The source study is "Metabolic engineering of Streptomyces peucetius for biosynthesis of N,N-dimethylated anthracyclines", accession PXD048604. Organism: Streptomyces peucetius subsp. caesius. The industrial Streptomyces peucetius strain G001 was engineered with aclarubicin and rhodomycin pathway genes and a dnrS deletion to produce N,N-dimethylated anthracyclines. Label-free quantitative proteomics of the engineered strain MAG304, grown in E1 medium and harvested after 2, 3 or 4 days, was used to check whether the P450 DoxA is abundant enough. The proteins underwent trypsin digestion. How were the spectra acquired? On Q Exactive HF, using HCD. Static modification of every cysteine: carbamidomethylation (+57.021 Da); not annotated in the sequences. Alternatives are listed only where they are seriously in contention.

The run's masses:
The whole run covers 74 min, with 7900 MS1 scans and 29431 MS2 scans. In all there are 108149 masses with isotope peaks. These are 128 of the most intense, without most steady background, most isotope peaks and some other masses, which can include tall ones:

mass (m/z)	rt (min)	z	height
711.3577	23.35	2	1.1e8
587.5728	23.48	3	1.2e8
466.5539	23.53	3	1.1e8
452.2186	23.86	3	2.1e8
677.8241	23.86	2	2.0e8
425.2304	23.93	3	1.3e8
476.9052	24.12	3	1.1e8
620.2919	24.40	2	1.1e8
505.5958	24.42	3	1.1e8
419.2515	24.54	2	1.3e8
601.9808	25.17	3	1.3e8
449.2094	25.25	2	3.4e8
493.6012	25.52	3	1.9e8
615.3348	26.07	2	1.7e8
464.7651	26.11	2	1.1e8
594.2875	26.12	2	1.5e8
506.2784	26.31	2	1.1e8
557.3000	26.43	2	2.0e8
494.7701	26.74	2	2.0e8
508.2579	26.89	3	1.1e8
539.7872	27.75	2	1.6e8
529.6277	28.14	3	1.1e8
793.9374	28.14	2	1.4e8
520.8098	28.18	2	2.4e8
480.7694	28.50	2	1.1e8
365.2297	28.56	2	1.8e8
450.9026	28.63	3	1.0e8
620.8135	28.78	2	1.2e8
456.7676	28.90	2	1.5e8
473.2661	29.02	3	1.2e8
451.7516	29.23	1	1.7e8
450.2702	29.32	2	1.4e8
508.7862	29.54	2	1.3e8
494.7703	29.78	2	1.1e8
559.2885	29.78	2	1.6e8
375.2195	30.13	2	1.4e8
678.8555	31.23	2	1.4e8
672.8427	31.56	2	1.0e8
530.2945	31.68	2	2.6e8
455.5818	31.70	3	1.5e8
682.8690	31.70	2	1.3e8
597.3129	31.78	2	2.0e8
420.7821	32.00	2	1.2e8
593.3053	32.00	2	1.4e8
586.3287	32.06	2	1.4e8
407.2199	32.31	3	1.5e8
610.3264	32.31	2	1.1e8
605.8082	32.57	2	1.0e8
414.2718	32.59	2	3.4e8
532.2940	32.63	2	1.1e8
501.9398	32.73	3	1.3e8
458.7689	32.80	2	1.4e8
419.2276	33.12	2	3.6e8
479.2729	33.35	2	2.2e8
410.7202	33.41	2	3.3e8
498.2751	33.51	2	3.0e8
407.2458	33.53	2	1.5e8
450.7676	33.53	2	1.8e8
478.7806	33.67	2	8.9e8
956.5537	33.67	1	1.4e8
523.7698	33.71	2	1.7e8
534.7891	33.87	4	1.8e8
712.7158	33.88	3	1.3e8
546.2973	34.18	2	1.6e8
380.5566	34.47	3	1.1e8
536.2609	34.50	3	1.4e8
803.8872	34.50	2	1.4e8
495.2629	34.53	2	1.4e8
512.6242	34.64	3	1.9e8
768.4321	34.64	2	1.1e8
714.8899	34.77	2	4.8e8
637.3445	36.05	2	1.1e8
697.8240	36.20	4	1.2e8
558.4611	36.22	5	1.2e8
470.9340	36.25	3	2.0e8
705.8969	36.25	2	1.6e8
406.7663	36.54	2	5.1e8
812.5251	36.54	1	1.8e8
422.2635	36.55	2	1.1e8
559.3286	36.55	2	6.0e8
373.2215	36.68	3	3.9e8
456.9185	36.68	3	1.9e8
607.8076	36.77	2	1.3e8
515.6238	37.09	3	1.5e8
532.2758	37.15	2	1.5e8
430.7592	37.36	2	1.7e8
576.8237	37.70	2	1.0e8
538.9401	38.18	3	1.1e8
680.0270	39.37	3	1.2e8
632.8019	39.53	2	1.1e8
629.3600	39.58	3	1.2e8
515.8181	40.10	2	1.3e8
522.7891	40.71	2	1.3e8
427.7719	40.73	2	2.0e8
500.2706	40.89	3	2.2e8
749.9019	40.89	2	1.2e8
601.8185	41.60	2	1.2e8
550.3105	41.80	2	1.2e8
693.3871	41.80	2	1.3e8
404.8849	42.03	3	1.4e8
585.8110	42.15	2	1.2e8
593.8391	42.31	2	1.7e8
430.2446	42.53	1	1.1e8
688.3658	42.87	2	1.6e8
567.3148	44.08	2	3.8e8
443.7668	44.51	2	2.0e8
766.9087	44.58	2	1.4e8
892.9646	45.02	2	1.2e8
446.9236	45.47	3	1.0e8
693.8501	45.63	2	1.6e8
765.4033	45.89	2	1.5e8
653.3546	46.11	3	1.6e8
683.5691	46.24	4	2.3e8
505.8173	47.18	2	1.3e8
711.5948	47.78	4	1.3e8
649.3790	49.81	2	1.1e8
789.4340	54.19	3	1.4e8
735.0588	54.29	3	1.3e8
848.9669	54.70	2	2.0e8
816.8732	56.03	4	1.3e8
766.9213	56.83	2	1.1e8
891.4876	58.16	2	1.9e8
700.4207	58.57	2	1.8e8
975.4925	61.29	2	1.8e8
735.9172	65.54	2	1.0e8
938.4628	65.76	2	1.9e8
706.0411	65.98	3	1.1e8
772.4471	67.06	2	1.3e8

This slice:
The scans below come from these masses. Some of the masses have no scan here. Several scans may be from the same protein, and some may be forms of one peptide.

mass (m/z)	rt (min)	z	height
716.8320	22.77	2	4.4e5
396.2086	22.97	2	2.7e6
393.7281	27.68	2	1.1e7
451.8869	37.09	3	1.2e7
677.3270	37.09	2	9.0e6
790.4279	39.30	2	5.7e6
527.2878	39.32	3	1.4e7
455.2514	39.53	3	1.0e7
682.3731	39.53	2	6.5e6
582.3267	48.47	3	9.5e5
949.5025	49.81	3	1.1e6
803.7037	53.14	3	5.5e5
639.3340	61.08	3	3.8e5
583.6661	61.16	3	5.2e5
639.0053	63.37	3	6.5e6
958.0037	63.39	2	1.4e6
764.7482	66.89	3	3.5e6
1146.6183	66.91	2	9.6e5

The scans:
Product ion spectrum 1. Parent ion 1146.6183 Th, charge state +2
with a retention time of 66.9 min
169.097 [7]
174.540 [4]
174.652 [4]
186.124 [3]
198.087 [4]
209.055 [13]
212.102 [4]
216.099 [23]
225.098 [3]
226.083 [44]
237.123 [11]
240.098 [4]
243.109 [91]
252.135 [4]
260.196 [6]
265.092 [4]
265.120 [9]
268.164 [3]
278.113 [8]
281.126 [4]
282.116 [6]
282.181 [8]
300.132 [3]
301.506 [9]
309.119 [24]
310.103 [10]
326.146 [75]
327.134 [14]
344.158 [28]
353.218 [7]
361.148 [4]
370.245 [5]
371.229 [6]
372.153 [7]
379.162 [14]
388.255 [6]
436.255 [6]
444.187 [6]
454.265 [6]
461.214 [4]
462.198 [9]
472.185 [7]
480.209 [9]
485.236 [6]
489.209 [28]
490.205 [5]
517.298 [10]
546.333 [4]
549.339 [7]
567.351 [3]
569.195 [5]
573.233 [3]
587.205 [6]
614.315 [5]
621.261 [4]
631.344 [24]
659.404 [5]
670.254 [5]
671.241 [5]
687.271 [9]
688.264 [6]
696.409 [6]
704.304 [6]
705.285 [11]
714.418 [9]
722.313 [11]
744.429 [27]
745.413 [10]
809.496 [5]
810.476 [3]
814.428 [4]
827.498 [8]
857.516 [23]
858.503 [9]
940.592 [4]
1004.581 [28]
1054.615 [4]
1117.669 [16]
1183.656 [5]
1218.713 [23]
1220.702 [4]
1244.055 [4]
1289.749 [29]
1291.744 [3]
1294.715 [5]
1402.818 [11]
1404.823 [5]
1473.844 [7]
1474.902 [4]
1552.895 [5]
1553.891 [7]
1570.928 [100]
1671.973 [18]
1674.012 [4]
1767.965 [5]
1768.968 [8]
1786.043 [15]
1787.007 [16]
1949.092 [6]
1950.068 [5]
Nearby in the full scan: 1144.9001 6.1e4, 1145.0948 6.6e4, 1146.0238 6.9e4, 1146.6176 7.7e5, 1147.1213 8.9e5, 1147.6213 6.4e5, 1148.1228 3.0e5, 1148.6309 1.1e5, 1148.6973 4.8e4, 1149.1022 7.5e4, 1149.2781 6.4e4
Matches:
- NQTYNTPALATLFLLNEQLK (prob. 99%)
Protein: Phosphoserine aminotransferase (serC, A0ABY6I9B9)
Assigned peaks: 1570.928 [y14] | 243.109 [b2] | 326.146 [b3-H2O] | 226.083 [b2-NH3] | 1289.749 [y11] | 344.158 [b3] | 489.209 [b4-H2O] | 1004.581 [y8] | 744.429 [y6] | 631.344 [y5] | 857.516 [y7] | 216.099 [internal NT] | 1218.713 [y10] | 1671.973 [y15] | 1117.669 [y9] | 1786.043 [y16] | 379.162 [internal TYN] | 327.134 [b3-NH3] | 705.285 [b6-NH3] | 722.313 [b6] | 1402.818 [y12] | 237.123 [internal TY-CO] | 517.298 [y4] | 265.120 [internal TY] | 480.209 [internal TYNT] | 278.113 [internal YN] | 827.498 [y15-H2O^2+] | 282.181 [internal PAL] | 1768.968 [y16-NH3] | 169.097 [internal PA] | 372.153 [internal NEQ] | 353.218 [internal PALA] | 1553.891 [y14-NH3] | 454.265 [internal PALAT] | 371.229 [y3-NH3] | 704.304 [b6-H2O] | 388.255 [y3] | 260.196 [y2] | 485.236 [internal LNEQ] | 1949.092 [y17] | 1552.895 [y14-H2O] | 614.315 [y5-NH3] | 370.245 [y3-H2O] | 621.261 [b5] | 198.087 [internal NT-H2O] | 567.351 [internal PALATL] | 225.098 [b2-H2O]

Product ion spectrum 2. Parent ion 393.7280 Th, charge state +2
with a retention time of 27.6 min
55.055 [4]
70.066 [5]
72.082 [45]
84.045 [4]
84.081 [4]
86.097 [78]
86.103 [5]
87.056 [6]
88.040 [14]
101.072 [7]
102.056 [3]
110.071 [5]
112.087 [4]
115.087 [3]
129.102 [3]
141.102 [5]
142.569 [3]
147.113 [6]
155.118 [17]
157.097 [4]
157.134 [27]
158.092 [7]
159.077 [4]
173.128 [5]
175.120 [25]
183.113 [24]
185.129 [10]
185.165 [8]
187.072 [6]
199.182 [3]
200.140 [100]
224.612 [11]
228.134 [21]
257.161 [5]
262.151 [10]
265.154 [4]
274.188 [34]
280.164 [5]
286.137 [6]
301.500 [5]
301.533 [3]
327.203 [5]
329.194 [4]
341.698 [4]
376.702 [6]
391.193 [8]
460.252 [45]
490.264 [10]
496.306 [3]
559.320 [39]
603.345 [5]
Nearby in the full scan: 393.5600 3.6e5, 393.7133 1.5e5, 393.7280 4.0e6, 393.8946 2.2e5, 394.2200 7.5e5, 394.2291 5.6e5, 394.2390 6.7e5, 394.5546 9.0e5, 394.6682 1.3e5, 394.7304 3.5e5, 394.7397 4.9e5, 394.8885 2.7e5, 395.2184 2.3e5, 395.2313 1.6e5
Matches: unknown

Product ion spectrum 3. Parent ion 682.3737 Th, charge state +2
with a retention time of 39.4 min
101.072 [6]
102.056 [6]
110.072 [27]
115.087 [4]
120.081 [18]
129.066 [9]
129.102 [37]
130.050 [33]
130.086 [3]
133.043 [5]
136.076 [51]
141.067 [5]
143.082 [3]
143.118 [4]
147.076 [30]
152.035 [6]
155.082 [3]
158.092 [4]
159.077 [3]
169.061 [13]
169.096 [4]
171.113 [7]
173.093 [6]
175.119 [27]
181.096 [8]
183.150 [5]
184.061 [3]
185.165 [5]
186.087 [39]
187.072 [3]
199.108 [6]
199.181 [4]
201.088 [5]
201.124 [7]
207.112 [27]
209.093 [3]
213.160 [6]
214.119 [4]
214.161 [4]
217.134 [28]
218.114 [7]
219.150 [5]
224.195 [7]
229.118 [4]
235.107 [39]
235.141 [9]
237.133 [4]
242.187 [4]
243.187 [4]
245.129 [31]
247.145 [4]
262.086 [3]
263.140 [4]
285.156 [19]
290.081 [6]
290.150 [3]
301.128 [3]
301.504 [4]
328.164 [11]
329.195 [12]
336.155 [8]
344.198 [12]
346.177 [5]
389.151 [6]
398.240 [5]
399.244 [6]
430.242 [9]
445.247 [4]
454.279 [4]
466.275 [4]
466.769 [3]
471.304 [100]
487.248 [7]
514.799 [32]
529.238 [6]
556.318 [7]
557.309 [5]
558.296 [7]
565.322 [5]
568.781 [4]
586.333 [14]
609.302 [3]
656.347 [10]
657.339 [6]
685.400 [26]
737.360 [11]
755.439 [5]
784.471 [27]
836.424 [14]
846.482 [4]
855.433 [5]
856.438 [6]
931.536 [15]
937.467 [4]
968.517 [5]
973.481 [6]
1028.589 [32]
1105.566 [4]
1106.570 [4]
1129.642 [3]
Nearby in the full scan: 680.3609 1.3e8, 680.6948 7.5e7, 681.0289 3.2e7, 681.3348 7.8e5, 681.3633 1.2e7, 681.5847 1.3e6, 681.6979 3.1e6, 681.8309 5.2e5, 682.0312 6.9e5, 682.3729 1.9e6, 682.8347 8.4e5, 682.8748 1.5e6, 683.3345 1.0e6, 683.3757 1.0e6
Matches:
- YATPFVVDPAKR (prob. 99%)
Protein: Phosphoserine aminotransferase (serC, A0ABY6I9B9)
Assigned peaks: 471.304 [y4] | 136.076 [immonium Y] | 235.107 [b2] | 514.799 [y9^2+] | 1028.589 [y9] | 245.129 [internal PF] | 217.134 [internal PF-CO] | 175.119 [y1] | 784.471 [y7] | 207.112 [a2] | 685.400 [y6] | 120.081 [immonium F] | 931.536 [y8] | 586.333 [y5] | 344.198 [internal PFV] | 328.164 [internal TPF-H2O] | 181.096 [internal TP-H2O] | 336.155 [b3] | 171.113 [internal TP-CO] | 558.296 [internal PFVVD] | 556.318 [y10-H2O^2+] | 199.108 [internal TP] | 173.093 [internal AT] | 346.177 [internal TPF] | 219.150 [internal FV-CO] | 565.322 [y10^2+] | 466.275 [y8^2+] | 454.279 [y4-NH3] | 247.145 [internal FV] | 158.092 [y1-NH3] | 169.096 [internal PA] | 445.247 [internal TPFV] | 155.082 [internal AT-H2O] | 1129.642 [y10]
Probable co-eluting peptide: DLYHVQSEFAR (2+, m/z 682.83): 229.118 [b2] | 529.238 [b4] | 609.302 [y5] | 737.360 [y6] | 836.424 [y7] | 973.481 [y8]

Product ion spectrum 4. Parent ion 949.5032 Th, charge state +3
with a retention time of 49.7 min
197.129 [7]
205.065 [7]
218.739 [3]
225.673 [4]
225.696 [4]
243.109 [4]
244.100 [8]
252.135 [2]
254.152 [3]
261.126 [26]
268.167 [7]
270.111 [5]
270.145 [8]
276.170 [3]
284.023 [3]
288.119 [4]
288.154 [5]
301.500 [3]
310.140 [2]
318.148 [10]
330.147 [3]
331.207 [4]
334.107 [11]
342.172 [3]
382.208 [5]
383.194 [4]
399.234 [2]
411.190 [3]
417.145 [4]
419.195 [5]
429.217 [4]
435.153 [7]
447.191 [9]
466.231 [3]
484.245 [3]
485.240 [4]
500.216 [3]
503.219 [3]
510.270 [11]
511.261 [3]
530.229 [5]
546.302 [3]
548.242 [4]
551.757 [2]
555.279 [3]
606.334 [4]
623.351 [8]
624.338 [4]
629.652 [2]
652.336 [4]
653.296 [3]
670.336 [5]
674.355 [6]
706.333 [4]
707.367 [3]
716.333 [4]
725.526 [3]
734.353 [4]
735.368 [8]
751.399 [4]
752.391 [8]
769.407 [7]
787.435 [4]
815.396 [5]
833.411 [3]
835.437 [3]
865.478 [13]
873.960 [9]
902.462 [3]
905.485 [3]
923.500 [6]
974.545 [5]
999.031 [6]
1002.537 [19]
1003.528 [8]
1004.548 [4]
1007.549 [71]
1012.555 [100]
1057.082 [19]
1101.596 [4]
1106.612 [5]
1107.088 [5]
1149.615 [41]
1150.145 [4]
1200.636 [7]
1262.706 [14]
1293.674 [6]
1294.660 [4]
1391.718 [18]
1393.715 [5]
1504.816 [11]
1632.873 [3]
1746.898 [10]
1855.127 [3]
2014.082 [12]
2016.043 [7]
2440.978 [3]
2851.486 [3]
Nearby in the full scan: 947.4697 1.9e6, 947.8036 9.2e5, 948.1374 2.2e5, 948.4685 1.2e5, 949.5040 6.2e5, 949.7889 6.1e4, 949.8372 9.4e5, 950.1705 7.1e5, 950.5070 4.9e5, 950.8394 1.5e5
Matches:
- LM(ox)GETSVVPAVNQIELHPQLQQSGVR (prob. 99%)
Assigned peaks: 1012.555 [y9] | 1007.549 [y18^2+] | 1149.615 [y10] | 261.126 [b2] | 1057.082 [y19^2+] | 1391.718 [y12] | 1262.706 [y11] | 2014.082 [y18] | 510.270 [internal PAVNQ] | 334.107 [internal M(ox)GE] | 1504.816 [y13] | 1746.898 [y15] | 318.148 [b3] | 873.960 [y15^2+] | 447.191 [b4] | 270.145 [internal TSV-H2O] | 623.351 [y11-NH3^2+] | 1200.636 [y22^2+] | 205.065 [internal M(ox)G] | 268.167 [internal VPA] | 197.129 [b2-CH4SO] | 435.153 [internal M(ox)GET] | 769.407 [b8-CH4SO] | 999.031 [y18-NH3^2+] | 923.500 [y16^2+] | 1293.674 [y24^2+] | 674.355 [y6] | 419.195 [a4] | 382.208 [internal PAVN] | 815.396 [b8-H2O] | 288.154 [internal TSV] | 530.229 [b5-H2O] | 670.336 [b7-CH4SO] | 1106.612 [y20^2+] | 288.119 [internal GET] | 787.435 [y7] | 716.333 [b7-H2O] | 383.194 [b4-CH4SO] | 331.207 [y3] | 548.242 [b5] | 734.353 [b7] | 243.109 [internal NQ] | 1150.145 [y21^2+] | 1632.873 [y14] | 833.411 [b8] | 546.302 [y5]

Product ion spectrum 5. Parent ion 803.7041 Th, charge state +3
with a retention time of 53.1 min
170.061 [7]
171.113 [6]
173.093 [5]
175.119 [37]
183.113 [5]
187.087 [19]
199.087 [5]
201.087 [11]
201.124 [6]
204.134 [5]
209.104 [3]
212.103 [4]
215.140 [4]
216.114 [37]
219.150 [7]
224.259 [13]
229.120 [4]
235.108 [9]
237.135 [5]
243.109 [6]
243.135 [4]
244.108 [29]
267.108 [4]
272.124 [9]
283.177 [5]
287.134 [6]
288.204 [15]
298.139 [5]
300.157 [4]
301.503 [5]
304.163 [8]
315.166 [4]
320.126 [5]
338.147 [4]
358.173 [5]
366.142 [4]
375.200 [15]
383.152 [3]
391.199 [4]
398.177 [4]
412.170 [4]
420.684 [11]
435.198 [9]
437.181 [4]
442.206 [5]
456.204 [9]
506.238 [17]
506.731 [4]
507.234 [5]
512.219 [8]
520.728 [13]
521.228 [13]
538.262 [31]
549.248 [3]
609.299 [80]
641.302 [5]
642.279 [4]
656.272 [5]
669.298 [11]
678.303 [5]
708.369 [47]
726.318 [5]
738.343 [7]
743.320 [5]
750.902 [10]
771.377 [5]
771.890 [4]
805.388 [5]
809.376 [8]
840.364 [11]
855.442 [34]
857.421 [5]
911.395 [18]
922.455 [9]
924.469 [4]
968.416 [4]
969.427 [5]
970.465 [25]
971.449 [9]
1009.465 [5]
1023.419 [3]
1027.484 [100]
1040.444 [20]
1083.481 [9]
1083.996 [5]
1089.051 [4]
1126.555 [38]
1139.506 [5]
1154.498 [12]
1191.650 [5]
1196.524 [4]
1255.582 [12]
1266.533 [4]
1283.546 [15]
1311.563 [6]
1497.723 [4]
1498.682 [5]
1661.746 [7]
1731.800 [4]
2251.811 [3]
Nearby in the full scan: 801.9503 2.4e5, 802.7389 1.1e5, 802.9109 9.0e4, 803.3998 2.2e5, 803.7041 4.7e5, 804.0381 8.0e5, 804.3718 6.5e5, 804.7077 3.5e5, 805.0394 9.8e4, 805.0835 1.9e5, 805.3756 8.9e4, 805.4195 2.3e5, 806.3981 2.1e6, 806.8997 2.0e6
Matches:
- GWPAEHAYGNAEVGDFVAYAER (prob. 98%)
Assigned peaks: 1027.484 [y9] | 609.299 [y5] | 708.369 [y6] | 1126.555 [y10] | 216.114 [a2] | 175.119 [y1] | 855.442 [y7] | 538.262 [y4] | 244.108 [b2] | 970.465 [y8] | 506.238 [internal PAEHA] | 1283.546 [b12] | 375.200 [y3] | 1154.498 [b11] | 669.298 [internal PAEHAY] | 201.087 [internal AE] | 235.108 [internal AY] | 435.198 [internal PAEH] | 272.124 [internal VGD] | 304.163 [y2] | 243.109 [internal GNA] | 287.134 [y2-NH3] | 201.124 [internal EV-CO] | 171.113 [internal VA] | 969.427 [b9] | 1009.465 [y9-H2O] | 173.093 [internal AE-CO] | 358.173 [y3-NH3] | 298.139 [internal PAE] | 320.126 [internal GDF] | 678.303 [b6] | 1266.533 [b12-NH3] | 267.108 [internal EH] | 229.120 [internal EV] | 642.279 [b12^2+] | 300.157 [internal AEV] | 338.147 [internal AEH] | 1731.800 [y16] | 209.104 [internal HA]

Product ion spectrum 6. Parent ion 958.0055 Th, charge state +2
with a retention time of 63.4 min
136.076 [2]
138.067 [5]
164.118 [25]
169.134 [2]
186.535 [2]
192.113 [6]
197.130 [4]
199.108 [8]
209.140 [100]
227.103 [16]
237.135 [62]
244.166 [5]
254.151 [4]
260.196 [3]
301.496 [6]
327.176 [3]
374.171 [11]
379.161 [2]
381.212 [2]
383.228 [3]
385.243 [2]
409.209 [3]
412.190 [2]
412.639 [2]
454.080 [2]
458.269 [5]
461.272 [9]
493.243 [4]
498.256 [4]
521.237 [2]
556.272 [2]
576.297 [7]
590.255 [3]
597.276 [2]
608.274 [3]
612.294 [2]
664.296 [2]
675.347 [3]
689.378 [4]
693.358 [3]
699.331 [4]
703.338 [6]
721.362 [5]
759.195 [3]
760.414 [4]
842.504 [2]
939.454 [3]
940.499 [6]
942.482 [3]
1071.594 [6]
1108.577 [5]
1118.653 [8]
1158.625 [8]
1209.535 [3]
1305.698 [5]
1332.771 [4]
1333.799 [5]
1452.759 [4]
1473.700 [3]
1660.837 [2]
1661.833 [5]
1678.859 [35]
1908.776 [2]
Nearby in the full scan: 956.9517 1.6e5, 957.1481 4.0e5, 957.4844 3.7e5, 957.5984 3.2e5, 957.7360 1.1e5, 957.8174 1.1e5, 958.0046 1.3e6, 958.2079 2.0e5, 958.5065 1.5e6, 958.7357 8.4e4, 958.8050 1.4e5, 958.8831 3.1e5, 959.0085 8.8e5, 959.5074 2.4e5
Matches:
- HVPEFFSLPTAIDNSLK (prob. 99%)
Protein: Phosphoserine aminotransferase (serC, A0ABY6I9B9)
Assigned peaks: 209.140 [a2] | 237.135 [b2] | 1678.859 [y15] | 227.103 [internal PE] | 374.171 [internal PEF] | 461.272 [y4] | 199.108 [internal PT] | 1158.625 [y11] | 576.297 [y5] | 1071.594 [y10] | 940.499 [y9-H2O] | 1661.833 [y15-NH3] | 1305.698 [y12] | 689.378 [y6] | 760.414 [y7] | 1452.759 [y13] | 498.256 [internal PTAID] | 383.228 [internal LPTA] | 260.196 [y2] | 939.454 [b8-H2O] | 1660.837 [y15-H2O] | 521.237 [internal PEFF] | 612.294 [internal PTAIDN]

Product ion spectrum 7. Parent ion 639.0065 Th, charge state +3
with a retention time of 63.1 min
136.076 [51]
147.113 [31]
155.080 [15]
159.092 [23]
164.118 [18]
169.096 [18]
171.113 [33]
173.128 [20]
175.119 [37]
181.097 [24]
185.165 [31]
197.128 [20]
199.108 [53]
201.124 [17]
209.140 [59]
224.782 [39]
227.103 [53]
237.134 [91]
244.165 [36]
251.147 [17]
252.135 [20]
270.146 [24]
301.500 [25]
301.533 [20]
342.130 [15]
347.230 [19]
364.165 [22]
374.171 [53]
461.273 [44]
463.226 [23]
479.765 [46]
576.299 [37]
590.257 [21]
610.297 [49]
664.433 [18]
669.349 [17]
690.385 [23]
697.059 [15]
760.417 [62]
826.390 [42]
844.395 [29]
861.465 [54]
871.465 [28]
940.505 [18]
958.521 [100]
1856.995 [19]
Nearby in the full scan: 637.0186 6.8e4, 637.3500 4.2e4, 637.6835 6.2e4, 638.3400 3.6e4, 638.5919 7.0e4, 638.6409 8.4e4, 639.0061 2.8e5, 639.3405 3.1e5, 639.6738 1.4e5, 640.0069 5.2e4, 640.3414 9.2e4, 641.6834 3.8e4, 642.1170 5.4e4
Same neutral mass as scan 6, at another charge and at about the same time. The peaks in common include scan 6's b2, y4, y5 and y7.
Matches:
- HVPEFFSLPTAIDNSLK (prob. 99%)
Protein: Phosphoserine aminotransferase (serC, A0ABY6I9B9)
Assigned peaks: 958.521 [y9] | 237.134 [b2] | 760.417 [y7] | 209.140 [a2] | 861.465 [y8] | 227.103 [internal PE] | 374.171 [internal PEF] | 199.108 [internal PT] | 610.297 [b5] | 479.765 [y9^2+] | 461.273 [y4] | 826.390 [b7-H2O] | 576.299 [y5] | 171.113 [internal PT-CO] | 147.113 [y1] | 844.395 [b7] | 181.097 [internal PT-H2O] | 270.146 [internal PTA] | 463.226 [b4] | 173.128 [internal SL-CO] | 252.135 [internal PTA-H2O] | 197.128 [internal VP] | 347.230 [y3] | 940.505 [y9-H2O] | 201.124 [internal SL]

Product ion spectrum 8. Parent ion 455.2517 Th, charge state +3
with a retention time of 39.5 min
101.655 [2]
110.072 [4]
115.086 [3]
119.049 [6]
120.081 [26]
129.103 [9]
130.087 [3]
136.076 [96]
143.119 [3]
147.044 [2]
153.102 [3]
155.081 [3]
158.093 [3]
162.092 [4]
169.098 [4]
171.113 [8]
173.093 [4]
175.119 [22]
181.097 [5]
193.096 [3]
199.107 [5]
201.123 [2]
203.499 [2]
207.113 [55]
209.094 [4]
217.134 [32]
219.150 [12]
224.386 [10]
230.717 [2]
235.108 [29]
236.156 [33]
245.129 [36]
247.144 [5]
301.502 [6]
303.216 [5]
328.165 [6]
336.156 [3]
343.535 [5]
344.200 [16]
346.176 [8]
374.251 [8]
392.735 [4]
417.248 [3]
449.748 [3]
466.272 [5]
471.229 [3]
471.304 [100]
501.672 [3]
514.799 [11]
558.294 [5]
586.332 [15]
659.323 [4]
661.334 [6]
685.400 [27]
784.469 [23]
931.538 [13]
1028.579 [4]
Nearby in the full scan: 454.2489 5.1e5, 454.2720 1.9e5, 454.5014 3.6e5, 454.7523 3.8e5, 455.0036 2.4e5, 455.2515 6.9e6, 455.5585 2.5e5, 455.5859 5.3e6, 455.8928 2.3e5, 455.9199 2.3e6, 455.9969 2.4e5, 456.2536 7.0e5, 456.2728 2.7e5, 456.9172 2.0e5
The same neutral mass as scan 3, in a different charge state and at about the same time. Shared peaks include scan 3's y1, y4, y5, y6, y7, y8, y8^2+ and y9^2+.
Matches:
- YATPFVVDPAKR (prob. 99%)
Protein: Phosphoserine aminotransferase (serC, A0ABY6I9B9)
Assigned peaks: 471.304 [y4] | 136.076 [immonium Y] | 207.113 [a2] | 245.129 [internal PF] | 236.156 [y4^2+] | 217.134 [internal PF-CO] | 235.108 [b2] | 685.400 [y6] | 120.081 [immonium F] | 784.469 [y7] | 175.119 [y1] | 344.200 [internal PFV] | 586.332 [y5] | 931.538 [y8] | 219.150 [internal FV-CO] | 514.799 [y9^2+] | 171.113 [internal TP-CO] | 374.251 [y3] | 346.176 [internal TPF] | 661.334 [b6-H2O] | 328.165 [internal TPF-H2O] | 181.097 [internal TP-H2O] | 247.144 [internal FV] | 558.294 [internal PFVVD] | 303.216 [y2] | 343.535 [y9^3+] | 466.272 [y8^2+] | 199.107 [internal TP] | 169.098 [internal PA] | 392.735 [y7^2+] | 173.093 [internal AT] | 336.156 [b3] | 155.081 [internal AT-H2O] | 158.093 [y1-NH3]

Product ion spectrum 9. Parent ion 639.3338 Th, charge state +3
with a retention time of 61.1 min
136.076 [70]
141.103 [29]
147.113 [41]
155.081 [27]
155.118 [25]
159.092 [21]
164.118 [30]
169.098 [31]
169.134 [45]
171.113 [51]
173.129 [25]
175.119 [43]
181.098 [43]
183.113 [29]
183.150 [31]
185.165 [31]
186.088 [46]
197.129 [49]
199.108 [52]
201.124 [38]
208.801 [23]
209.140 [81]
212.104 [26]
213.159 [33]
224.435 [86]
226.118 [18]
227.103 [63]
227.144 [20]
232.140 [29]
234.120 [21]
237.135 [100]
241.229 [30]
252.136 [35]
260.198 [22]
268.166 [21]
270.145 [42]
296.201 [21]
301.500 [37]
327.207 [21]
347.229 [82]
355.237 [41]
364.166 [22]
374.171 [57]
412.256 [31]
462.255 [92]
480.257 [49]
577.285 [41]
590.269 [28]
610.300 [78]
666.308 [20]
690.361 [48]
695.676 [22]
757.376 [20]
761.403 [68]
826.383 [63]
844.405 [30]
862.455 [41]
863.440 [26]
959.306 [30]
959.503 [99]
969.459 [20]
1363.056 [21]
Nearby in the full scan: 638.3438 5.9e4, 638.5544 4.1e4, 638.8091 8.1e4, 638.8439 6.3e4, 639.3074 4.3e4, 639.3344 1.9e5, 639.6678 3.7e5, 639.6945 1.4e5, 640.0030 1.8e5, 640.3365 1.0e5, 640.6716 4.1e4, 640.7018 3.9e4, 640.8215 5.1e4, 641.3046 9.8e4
Against scan 7, this peptide measures about 0.98 Da heavier. Shared peaks include that scan's b2, b5, b7, y1 and y3. Moved by the same mass: scan 7's y4 to 462.255, y5 to 577.285, y7 to 761.403, y8 to 862.455, y9 to 959.503.
Matches:
- HVPEFFSLPTAIDN(deam)SLK (prob. 99%)
Protein: Phosphoserine aminotransferase (serC, A0ABY6I9B9)
Assigned peaks: 237.135 [b2] | 959.503 [y9] | 462.255 [y4] | 347.229 [y3] | 209.140 [a2] | 610.300 [b5] | 761.403 [y7] | 826.383 [b7-H2O] | 374.171 [internal PEF] | 480.257 [y9^2+] | 690.361 [y6] | 270.145 [internal PTA] | 147.113 [y1] | 577.285 [y5] | 862.455 [y8] | 252.136 [internal PTA-H2O] | 844.405 [b7] | 260.198 [y2] | 757.376 [b6]

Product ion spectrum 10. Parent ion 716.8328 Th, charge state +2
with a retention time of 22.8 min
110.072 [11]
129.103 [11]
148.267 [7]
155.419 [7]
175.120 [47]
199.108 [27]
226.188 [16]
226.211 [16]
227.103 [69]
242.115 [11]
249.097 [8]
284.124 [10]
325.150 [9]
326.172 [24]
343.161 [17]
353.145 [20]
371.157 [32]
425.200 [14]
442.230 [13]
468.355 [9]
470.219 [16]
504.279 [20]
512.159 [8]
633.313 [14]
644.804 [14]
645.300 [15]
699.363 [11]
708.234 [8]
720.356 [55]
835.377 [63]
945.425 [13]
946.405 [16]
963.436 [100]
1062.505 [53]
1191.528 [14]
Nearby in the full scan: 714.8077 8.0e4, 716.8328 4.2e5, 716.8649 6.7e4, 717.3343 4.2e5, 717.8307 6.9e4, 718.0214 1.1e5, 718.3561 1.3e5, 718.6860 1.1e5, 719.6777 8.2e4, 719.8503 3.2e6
Matches:
- SGPEVQDSETVER (prob. 99%)
Assigned peaks: 963.436 [y8] | 227.103 [internal PE] | 835.377 [y7] | 720.356 [y6] | 1062.505 [y9] | 175.120 [y1] | 371.157 [b4] | 199.108 [internal PE-CO] | 326.172 [internal PEV] | 353.145 [b4-H2O] | 504.279 [y4] | 343.161 [a4] | 470.219 [b5] | 946.405 [y8-NH3] | 645.300 [y11^2+ isotope] | 633.313 [y5] | 644.804 [y11^2+] | 1191.528 [y10] | 945.425 [y8-H2O] | 442.230 [a5] | 242.115 [b3] | 284.124 [internal GPE]

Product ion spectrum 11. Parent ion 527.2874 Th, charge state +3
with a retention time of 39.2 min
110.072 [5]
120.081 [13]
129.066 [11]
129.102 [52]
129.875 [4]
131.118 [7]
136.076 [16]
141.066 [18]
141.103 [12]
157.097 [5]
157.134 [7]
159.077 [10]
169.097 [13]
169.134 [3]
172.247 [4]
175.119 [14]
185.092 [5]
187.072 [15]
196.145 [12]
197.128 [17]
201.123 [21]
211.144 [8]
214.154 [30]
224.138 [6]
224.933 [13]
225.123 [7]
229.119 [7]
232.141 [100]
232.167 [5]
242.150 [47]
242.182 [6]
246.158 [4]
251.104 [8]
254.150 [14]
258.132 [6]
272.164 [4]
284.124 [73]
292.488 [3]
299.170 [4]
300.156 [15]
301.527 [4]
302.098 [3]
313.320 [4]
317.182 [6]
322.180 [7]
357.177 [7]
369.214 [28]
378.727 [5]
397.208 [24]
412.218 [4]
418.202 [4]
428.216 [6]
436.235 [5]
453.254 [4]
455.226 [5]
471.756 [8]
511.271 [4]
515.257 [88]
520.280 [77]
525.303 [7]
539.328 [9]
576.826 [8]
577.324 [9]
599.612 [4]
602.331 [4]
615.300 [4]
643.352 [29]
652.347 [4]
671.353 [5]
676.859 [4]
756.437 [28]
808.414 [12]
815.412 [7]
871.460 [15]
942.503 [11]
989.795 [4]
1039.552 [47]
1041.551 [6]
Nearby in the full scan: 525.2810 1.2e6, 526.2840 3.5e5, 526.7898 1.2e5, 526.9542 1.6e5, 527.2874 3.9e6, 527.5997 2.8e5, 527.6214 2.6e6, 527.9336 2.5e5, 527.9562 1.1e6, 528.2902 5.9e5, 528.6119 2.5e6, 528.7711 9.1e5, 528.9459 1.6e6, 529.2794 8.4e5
Matches:
- ADIQIPADIKPADGR (prob. 99%)
Protein: Phosphoserine aminotransferase (serC, A0ABY6I9B9)
Assigned peaks: 232.141 [y2] | 515.257 [y5] | 520.280 [y10^2+] | 284.124 [internal PAD] | 1039.552 [y10] | 242.150 [internal IQ] | 214.154 [internal IQ-CO] | 643.352 [y6] | 756.437 [y7] | 397.208 [internal IPAD] | 201.123 [internal DI-CO] | 187.072 [b2] | 871.460 [y8] | 300.156 [b3] | 175.119 [y1] | 169.097 [internal PA] | 141.103 [internal PA-CO] | 942.503 [y9] | 159.077 [a2] | 577.324 [y11^2+ isotope] | 576.826 [y11^2+] | 471.756 [y9^2+] | 211.144 [internal IP] | 322.180 [y6^2+] | 357.177 [internal DIQ] | 229.119 [internal DI] | 525.303 [internal PADIK] | 428.216 [b4] | 258.132 [y5^2+] | 378.727 [y7^2+] | 436.235 [y8^2+] | 412.218 [internal KPAD] | 511.271 [y10-H2O^2+] | 418.202 [y4] | 272.164 [a3]

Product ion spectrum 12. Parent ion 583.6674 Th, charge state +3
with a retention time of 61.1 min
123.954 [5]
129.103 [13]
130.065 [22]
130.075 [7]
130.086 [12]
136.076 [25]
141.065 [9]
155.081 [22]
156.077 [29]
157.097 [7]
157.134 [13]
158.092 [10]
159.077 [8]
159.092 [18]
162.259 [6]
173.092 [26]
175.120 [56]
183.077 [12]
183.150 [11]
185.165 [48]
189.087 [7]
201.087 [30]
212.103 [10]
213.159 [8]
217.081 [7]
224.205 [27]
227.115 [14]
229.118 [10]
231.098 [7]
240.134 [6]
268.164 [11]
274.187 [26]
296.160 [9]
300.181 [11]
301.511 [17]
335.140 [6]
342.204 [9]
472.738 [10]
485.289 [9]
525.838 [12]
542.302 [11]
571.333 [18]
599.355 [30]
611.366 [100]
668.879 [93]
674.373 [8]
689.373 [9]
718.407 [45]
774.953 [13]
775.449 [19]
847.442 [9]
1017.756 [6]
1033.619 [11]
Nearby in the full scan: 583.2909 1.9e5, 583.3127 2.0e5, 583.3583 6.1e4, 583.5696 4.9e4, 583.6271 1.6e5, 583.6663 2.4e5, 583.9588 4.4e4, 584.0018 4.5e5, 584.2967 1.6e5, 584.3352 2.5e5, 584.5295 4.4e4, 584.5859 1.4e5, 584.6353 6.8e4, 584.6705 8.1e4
Matches:
- EALVDGNPIRIPWIR (prob. 99%)
Assigned peaks: 611.366 [y10^2+] | 668.879 [y11^2+] | 175.120 [y1] | 185.165 [internal LV-CO] | 718.407 [y12^2+] | 201.087 [b2] | 173.092 [a2] | 775.449 [y13^2+ isotope] | 571.333 [y4] | 159.092 [immonium W] | 774.953 [y13^2+] | 183.077 [b2-H2O] | 525.838 [y8^2+] | 1033.619 [y8-NH3] | 212.103 [internal NP] | 158.092 [y1-NH3] | 296.160 [b3-H2O] | 213.159 [internal LV]

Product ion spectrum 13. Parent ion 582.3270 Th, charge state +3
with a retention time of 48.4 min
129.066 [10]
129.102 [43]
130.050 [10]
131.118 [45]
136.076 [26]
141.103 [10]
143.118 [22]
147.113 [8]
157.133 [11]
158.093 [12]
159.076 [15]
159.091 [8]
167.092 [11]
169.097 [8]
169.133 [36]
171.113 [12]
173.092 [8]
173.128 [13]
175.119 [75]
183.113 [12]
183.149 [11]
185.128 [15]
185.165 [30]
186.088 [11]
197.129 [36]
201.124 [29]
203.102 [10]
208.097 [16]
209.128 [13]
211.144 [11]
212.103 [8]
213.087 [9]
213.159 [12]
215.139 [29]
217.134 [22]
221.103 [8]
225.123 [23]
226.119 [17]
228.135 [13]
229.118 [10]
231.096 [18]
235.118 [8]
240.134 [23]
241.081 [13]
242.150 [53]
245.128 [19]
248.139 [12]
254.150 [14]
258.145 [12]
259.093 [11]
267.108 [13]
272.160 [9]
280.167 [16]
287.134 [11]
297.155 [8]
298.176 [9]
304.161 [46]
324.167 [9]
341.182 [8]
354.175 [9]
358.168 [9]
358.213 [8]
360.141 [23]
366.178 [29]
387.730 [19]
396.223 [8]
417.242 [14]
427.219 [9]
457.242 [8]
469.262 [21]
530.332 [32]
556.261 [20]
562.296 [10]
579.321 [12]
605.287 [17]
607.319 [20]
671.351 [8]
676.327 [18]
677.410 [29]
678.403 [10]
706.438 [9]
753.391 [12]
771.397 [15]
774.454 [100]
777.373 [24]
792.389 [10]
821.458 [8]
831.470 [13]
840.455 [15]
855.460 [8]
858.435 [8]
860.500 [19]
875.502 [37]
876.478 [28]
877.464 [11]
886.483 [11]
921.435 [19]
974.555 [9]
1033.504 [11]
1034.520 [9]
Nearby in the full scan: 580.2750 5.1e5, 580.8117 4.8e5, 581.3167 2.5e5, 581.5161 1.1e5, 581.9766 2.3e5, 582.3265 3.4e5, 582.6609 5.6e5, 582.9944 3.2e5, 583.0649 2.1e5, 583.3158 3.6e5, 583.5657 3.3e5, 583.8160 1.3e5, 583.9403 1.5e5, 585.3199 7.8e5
Matches:
- EKGVTGQAVTPFLLER (prob. 99%)
Assigned peaks: 774.454 [y6] | 175.119 [y1] | 304.161 [y2] | 875.502 [y7] | 530.332 [y4] | 677.410 [y5] | 240.134 [b2-H2O] | 387.730 [y6^2+] | 280.167 [internal VTP-H2O] | 771.397 [b8] | 254.150 [internal AVT-H2O] | 417.242 [y3] | 209.128 [y3^2+] | 258.145 [b2] | 158.093 [y1-NH3] | 753.391 [b8-H2O] | 287.134 [y2-NH3] | 298.176 [internal VTP] | 974.555 [y8] | 272.160 [internal AVT] | 427.219 [b9-NH3^2+] | 358.213 [internal PFL] | 396.223 [b4-H2O] | 297.155 [b3-H2O]

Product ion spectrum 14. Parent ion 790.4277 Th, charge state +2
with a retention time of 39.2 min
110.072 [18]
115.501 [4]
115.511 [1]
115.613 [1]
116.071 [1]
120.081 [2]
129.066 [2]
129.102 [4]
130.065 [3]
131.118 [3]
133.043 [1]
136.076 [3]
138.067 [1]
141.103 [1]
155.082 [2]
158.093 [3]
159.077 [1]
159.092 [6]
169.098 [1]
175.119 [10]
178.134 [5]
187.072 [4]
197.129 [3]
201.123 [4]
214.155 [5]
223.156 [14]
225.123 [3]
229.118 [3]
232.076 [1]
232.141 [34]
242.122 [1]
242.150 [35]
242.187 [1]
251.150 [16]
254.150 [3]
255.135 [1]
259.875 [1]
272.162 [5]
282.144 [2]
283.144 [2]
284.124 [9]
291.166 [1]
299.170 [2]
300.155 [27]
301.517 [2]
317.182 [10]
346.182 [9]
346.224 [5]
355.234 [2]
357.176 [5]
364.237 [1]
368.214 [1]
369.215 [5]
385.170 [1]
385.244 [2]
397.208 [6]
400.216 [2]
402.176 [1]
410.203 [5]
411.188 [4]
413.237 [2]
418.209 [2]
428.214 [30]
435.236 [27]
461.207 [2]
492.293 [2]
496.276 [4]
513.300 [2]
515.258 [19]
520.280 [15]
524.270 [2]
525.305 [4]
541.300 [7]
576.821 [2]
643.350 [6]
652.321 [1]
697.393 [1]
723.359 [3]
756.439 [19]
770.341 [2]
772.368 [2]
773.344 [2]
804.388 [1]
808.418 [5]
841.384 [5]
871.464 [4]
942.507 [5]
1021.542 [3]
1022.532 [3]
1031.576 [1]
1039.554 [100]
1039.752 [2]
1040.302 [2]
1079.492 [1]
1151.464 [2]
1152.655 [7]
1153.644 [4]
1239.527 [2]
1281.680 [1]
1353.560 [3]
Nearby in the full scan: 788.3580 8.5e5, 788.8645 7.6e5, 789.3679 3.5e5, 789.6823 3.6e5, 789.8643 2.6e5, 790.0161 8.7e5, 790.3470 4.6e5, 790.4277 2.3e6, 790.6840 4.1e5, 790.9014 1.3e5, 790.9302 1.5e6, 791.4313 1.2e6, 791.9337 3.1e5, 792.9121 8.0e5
The same neutral mass as scan 11, at another charge and at about the same time. The peaks in common include that scan's y5, y6, y7, y8, y9, y10, y10^2+ and y11^2+.
Matches:
- ADIQIPADIKPADGR (prob. 99%)
Protein: Phosphoserine aminotransferase (serC, A0ABY6I9B9)
Assigned peaks: 1039.554 [y10] | 242.150 [internal IQ] | 232.141 [y2] | 428.214 [b4] | 300.155 [b3] | 515.258 [y5] | 756.439 [y7] | 520.280 [y10^2+] | 175.119 [y1] | 284.124 [internal PAD] | 541.300 [b5] | 643.350 [y6] | 397.208 [internal IPAD] | 214.155 [internal IQ-CO] | 272.162 [a3] | 410.203 [b4-H2O] | 942.507 [y9] | 357.176 [internal DIQ] | 871.464 [y8] | 411.188 [b4-NH3] | 201.123 [internal DI-CO] | 525.305 [internal PADIK] | 187.072 [b2] | 158.093 [y1-NH3] | 1021.542 [y10-H2O] | 229.118 [internal DI] | 1022.532 [y10-NH3] | 355.234 [internal IQI] | 524.270 [b5-NH3] | 418.209 [y4] | 513.300 [a5] | 576.821 [y11^2+] | 282.144 [b3-H2O] | 169.098 [internal PA] | 141.103 [internal PA-CO] | 159.077 [a2] | 697.393 [y13^2+] | 242.187 [internal IK]

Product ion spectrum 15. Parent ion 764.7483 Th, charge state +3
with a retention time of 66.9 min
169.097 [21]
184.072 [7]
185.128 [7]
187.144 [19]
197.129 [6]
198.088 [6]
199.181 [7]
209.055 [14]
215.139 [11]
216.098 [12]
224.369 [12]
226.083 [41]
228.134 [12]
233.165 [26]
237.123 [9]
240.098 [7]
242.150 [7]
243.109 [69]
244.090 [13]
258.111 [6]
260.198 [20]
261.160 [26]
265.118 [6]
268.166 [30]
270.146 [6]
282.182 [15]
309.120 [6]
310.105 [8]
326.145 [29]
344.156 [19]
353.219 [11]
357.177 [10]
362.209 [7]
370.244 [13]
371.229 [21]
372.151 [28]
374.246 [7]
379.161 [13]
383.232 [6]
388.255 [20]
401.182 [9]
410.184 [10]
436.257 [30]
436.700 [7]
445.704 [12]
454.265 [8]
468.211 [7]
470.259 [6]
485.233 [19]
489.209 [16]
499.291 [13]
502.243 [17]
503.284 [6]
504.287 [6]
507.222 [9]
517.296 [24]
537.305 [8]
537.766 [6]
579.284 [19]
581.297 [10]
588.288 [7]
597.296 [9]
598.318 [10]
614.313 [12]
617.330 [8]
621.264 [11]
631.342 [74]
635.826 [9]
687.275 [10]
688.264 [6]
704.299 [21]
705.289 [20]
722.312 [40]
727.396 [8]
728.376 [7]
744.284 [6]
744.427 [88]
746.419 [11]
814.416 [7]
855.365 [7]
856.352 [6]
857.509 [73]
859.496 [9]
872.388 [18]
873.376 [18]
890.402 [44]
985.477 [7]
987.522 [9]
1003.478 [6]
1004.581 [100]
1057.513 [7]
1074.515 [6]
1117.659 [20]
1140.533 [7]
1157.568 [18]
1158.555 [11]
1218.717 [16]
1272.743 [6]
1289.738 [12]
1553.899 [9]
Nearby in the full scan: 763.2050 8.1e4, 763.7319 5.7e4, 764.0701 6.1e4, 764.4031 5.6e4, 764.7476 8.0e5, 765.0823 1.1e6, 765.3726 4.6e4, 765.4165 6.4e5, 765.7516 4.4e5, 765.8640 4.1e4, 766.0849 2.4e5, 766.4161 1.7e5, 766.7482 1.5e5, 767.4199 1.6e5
Same neutral mass as scan 1, at another charge and at about the same time. Recurring here: that scan's y4, y5, y6, y7, y8, y9, y10 and y11.
Matches:
- NQTYNTPALATLFLLNEQLK (prob. 99%)
Protein: Phosphoserine aminotransferase (serC, A0ABY6I9B9)
Assigned peaks: 1004.581 [y8] | 744.427 [y6] | 631.342 [y5] | 857.509 [y7] | 243.109 [b2] | 890.402 [b8] | 226.083 [b2-NH3] | 722.312 [b6] | 326.145 [b3-H2O] | 372.151 [internal NEQ] | 261.160 [internal LF] | 233.165 [internal LF-CO] | 517.296 [y4] | 371.229 [y3-NH3] | 169.097 [internal PA] | 704.299 [b6-H2O] | 705.289 [b6-NH3] | 1117.659 [y9] | 388.255 [y3] | 260.198 [y2] | 344.156 [b3] | 485.233 [internal LNEQ] | 187.144 [internal TL-CO] | 872.388 [b8-H2O] | 1157.568 [b11-H2O] | 873.376 [b8-NH3] | 1218.717 [y10] | 489.209 [b4-H2O] | 282.182 [internal PAL] | 370.244 [y3-H2O] | 499.291 [y4-H2O] | 379.161 [internal TYN] | 228.134 [internal LN] | 1289.738 [y11] | 216.098 [internal NT] | 614.313 [y5-NH3] | 353.219 [internal PALA] | 215.139 [internal TL] | 621.264 [b5] | 1158.555 [b11-NH3] | 357.177 [internal LNE] | 237.123 [internal TY-CO] | 1553.899 [y14-NH3] | 507.222 [b4] | 727.396 [y6-NH3] | 454.265 [internal PALAT] | 985.477 [b9-H2O] | 242.150 [internal QL] | 240.098 [internal EQ-H2O] | 185.128 [internal AL] | 362.209 [internal TLF] | 374.246 [internal LFL] | 470.259 [internal LLNE] | 258.111 [internal EQ] | 198.088 [internal NT-H2O] | 1074.515 [b10] | 383.232 [internal TPAL] | 270.146 [internal TPA] | 1003.478 [b9] | 197.129 [internal TL-H2O] | 265.118 [internal TY]

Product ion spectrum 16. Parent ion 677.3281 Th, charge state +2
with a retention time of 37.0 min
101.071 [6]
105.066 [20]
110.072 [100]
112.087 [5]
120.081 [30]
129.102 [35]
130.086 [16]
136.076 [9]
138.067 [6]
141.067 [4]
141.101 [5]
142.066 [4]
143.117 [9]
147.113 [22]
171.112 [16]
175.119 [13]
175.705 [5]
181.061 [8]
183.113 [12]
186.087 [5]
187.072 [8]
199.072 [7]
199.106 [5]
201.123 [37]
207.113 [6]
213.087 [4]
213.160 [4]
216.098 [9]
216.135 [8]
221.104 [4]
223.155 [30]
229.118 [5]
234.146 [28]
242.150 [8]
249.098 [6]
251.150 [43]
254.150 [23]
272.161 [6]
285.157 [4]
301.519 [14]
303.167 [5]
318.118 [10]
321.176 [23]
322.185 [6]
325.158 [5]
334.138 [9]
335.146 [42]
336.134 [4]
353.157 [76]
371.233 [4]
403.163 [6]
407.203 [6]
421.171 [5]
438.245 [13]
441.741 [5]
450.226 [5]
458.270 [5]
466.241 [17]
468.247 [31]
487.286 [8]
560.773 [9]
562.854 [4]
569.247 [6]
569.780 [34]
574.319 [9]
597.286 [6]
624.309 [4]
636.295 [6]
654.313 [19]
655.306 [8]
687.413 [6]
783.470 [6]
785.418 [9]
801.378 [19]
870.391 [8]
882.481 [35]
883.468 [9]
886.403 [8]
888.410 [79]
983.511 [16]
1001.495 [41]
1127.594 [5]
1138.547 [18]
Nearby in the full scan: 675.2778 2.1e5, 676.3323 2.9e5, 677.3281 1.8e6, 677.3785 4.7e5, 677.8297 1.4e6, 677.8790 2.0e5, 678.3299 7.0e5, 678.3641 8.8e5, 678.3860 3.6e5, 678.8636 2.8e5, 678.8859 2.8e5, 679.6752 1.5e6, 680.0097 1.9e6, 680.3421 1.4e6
Matches:
- SQHLSFGEFSSK (prob. 99%)
Protein: Phosphoserine aminotransferase (serC, A0ABY6I9B9)
Assigned peaks: 110.072 [immonium H] | 888.410 [y8] | 353.157 [b3] | 251.150 [internal HL] | 335.146 [b3-H2O] | 1001.495 [y9] | 201.123 [internal LS] | 129.102 [y1-H2O] | 569.780 [y10^2+] | 468.247 [y4] | 223.155 [internal HL-CO] | 120.081 [immonium F] | 234.146 [y2] | 321.176 [y3] | 147.113 [y1] | 801.378 [y7] | 654.313 [y6] | 1138.547 [y10] | 466.241 [b4] | 130.086 [y1-NH3] | 438.245 [a4] | 183.113 [internal LS-H2O] | 216.098 [b2] | 560.773 [y10-H2O^2+] | 334.138 [internal FGE] | 216.135 [y2-H2O] | 886.403 [b8] | 870.391 [y8-H2O] | 187.072 [internal GE] | 199.072 [b2-NH3] | 636.295 [y6-H2O] | 597.286 [y5] | 101.071 [immonium Q] | 421.171 [internal SFGE] | 303.167 [y3-H2O] | 325.158 [a3] | 336.134 [b3-NH3]
Probable co-eluting peptide: ASLVTPGGVNSPVR (2+, m/z 677.38): 175.119 [y1] | 272.161 [b3] | 458.270 [y4] | 882.481 [y9] | 983.511 [b11]

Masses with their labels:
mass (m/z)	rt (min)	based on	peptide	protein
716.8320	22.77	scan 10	SGPEVQDSETVER	-
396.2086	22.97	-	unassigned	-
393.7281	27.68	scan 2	unassigned	-
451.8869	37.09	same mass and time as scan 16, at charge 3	SQHLSFGEFSSK	serC
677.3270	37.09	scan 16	SQHLSFGEFSSK	serC
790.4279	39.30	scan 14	ADIQIPADIKPADGR	serC
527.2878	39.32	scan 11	ADIQIPADIKPADGR	serC
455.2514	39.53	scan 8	YATPFVVDPAKR	serC
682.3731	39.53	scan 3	YATPFVVDPAKR	serC
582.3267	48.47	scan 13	EKGVTGQAVTPFLLER	-
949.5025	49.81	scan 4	LM(ox)GETSVVPAVNQIELHPQLQQSGVR	-
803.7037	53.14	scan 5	GWPAEHAYGNAEVGDFVAYAER	-
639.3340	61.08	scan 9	HVPEFFSLPTAIDN(deam)SLK	serC
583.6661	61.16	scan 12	EALVDGNPIRIPWIR	-
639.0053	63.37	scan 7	HVPEFFSLPTAIDNSLK	serC
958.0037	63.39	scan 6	HVPEFFSLPTAIDNSLK	serC
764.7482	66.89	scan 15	NQTYNTPALATLFLLNEQLK	serC
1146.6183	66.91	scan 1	NQTYNTPALATLFLLNEQLK	serC

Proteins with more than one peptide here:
- Scans 1, 3, 6, 7, 8, 9, 11, 14, 15 and 16: 5 peptides of Phosphoserine aminotransferase (serC, A0ABY6I9B9). These scans cover residues 2-16, 95-106, 226-262 and 293-304 of its 372 residues.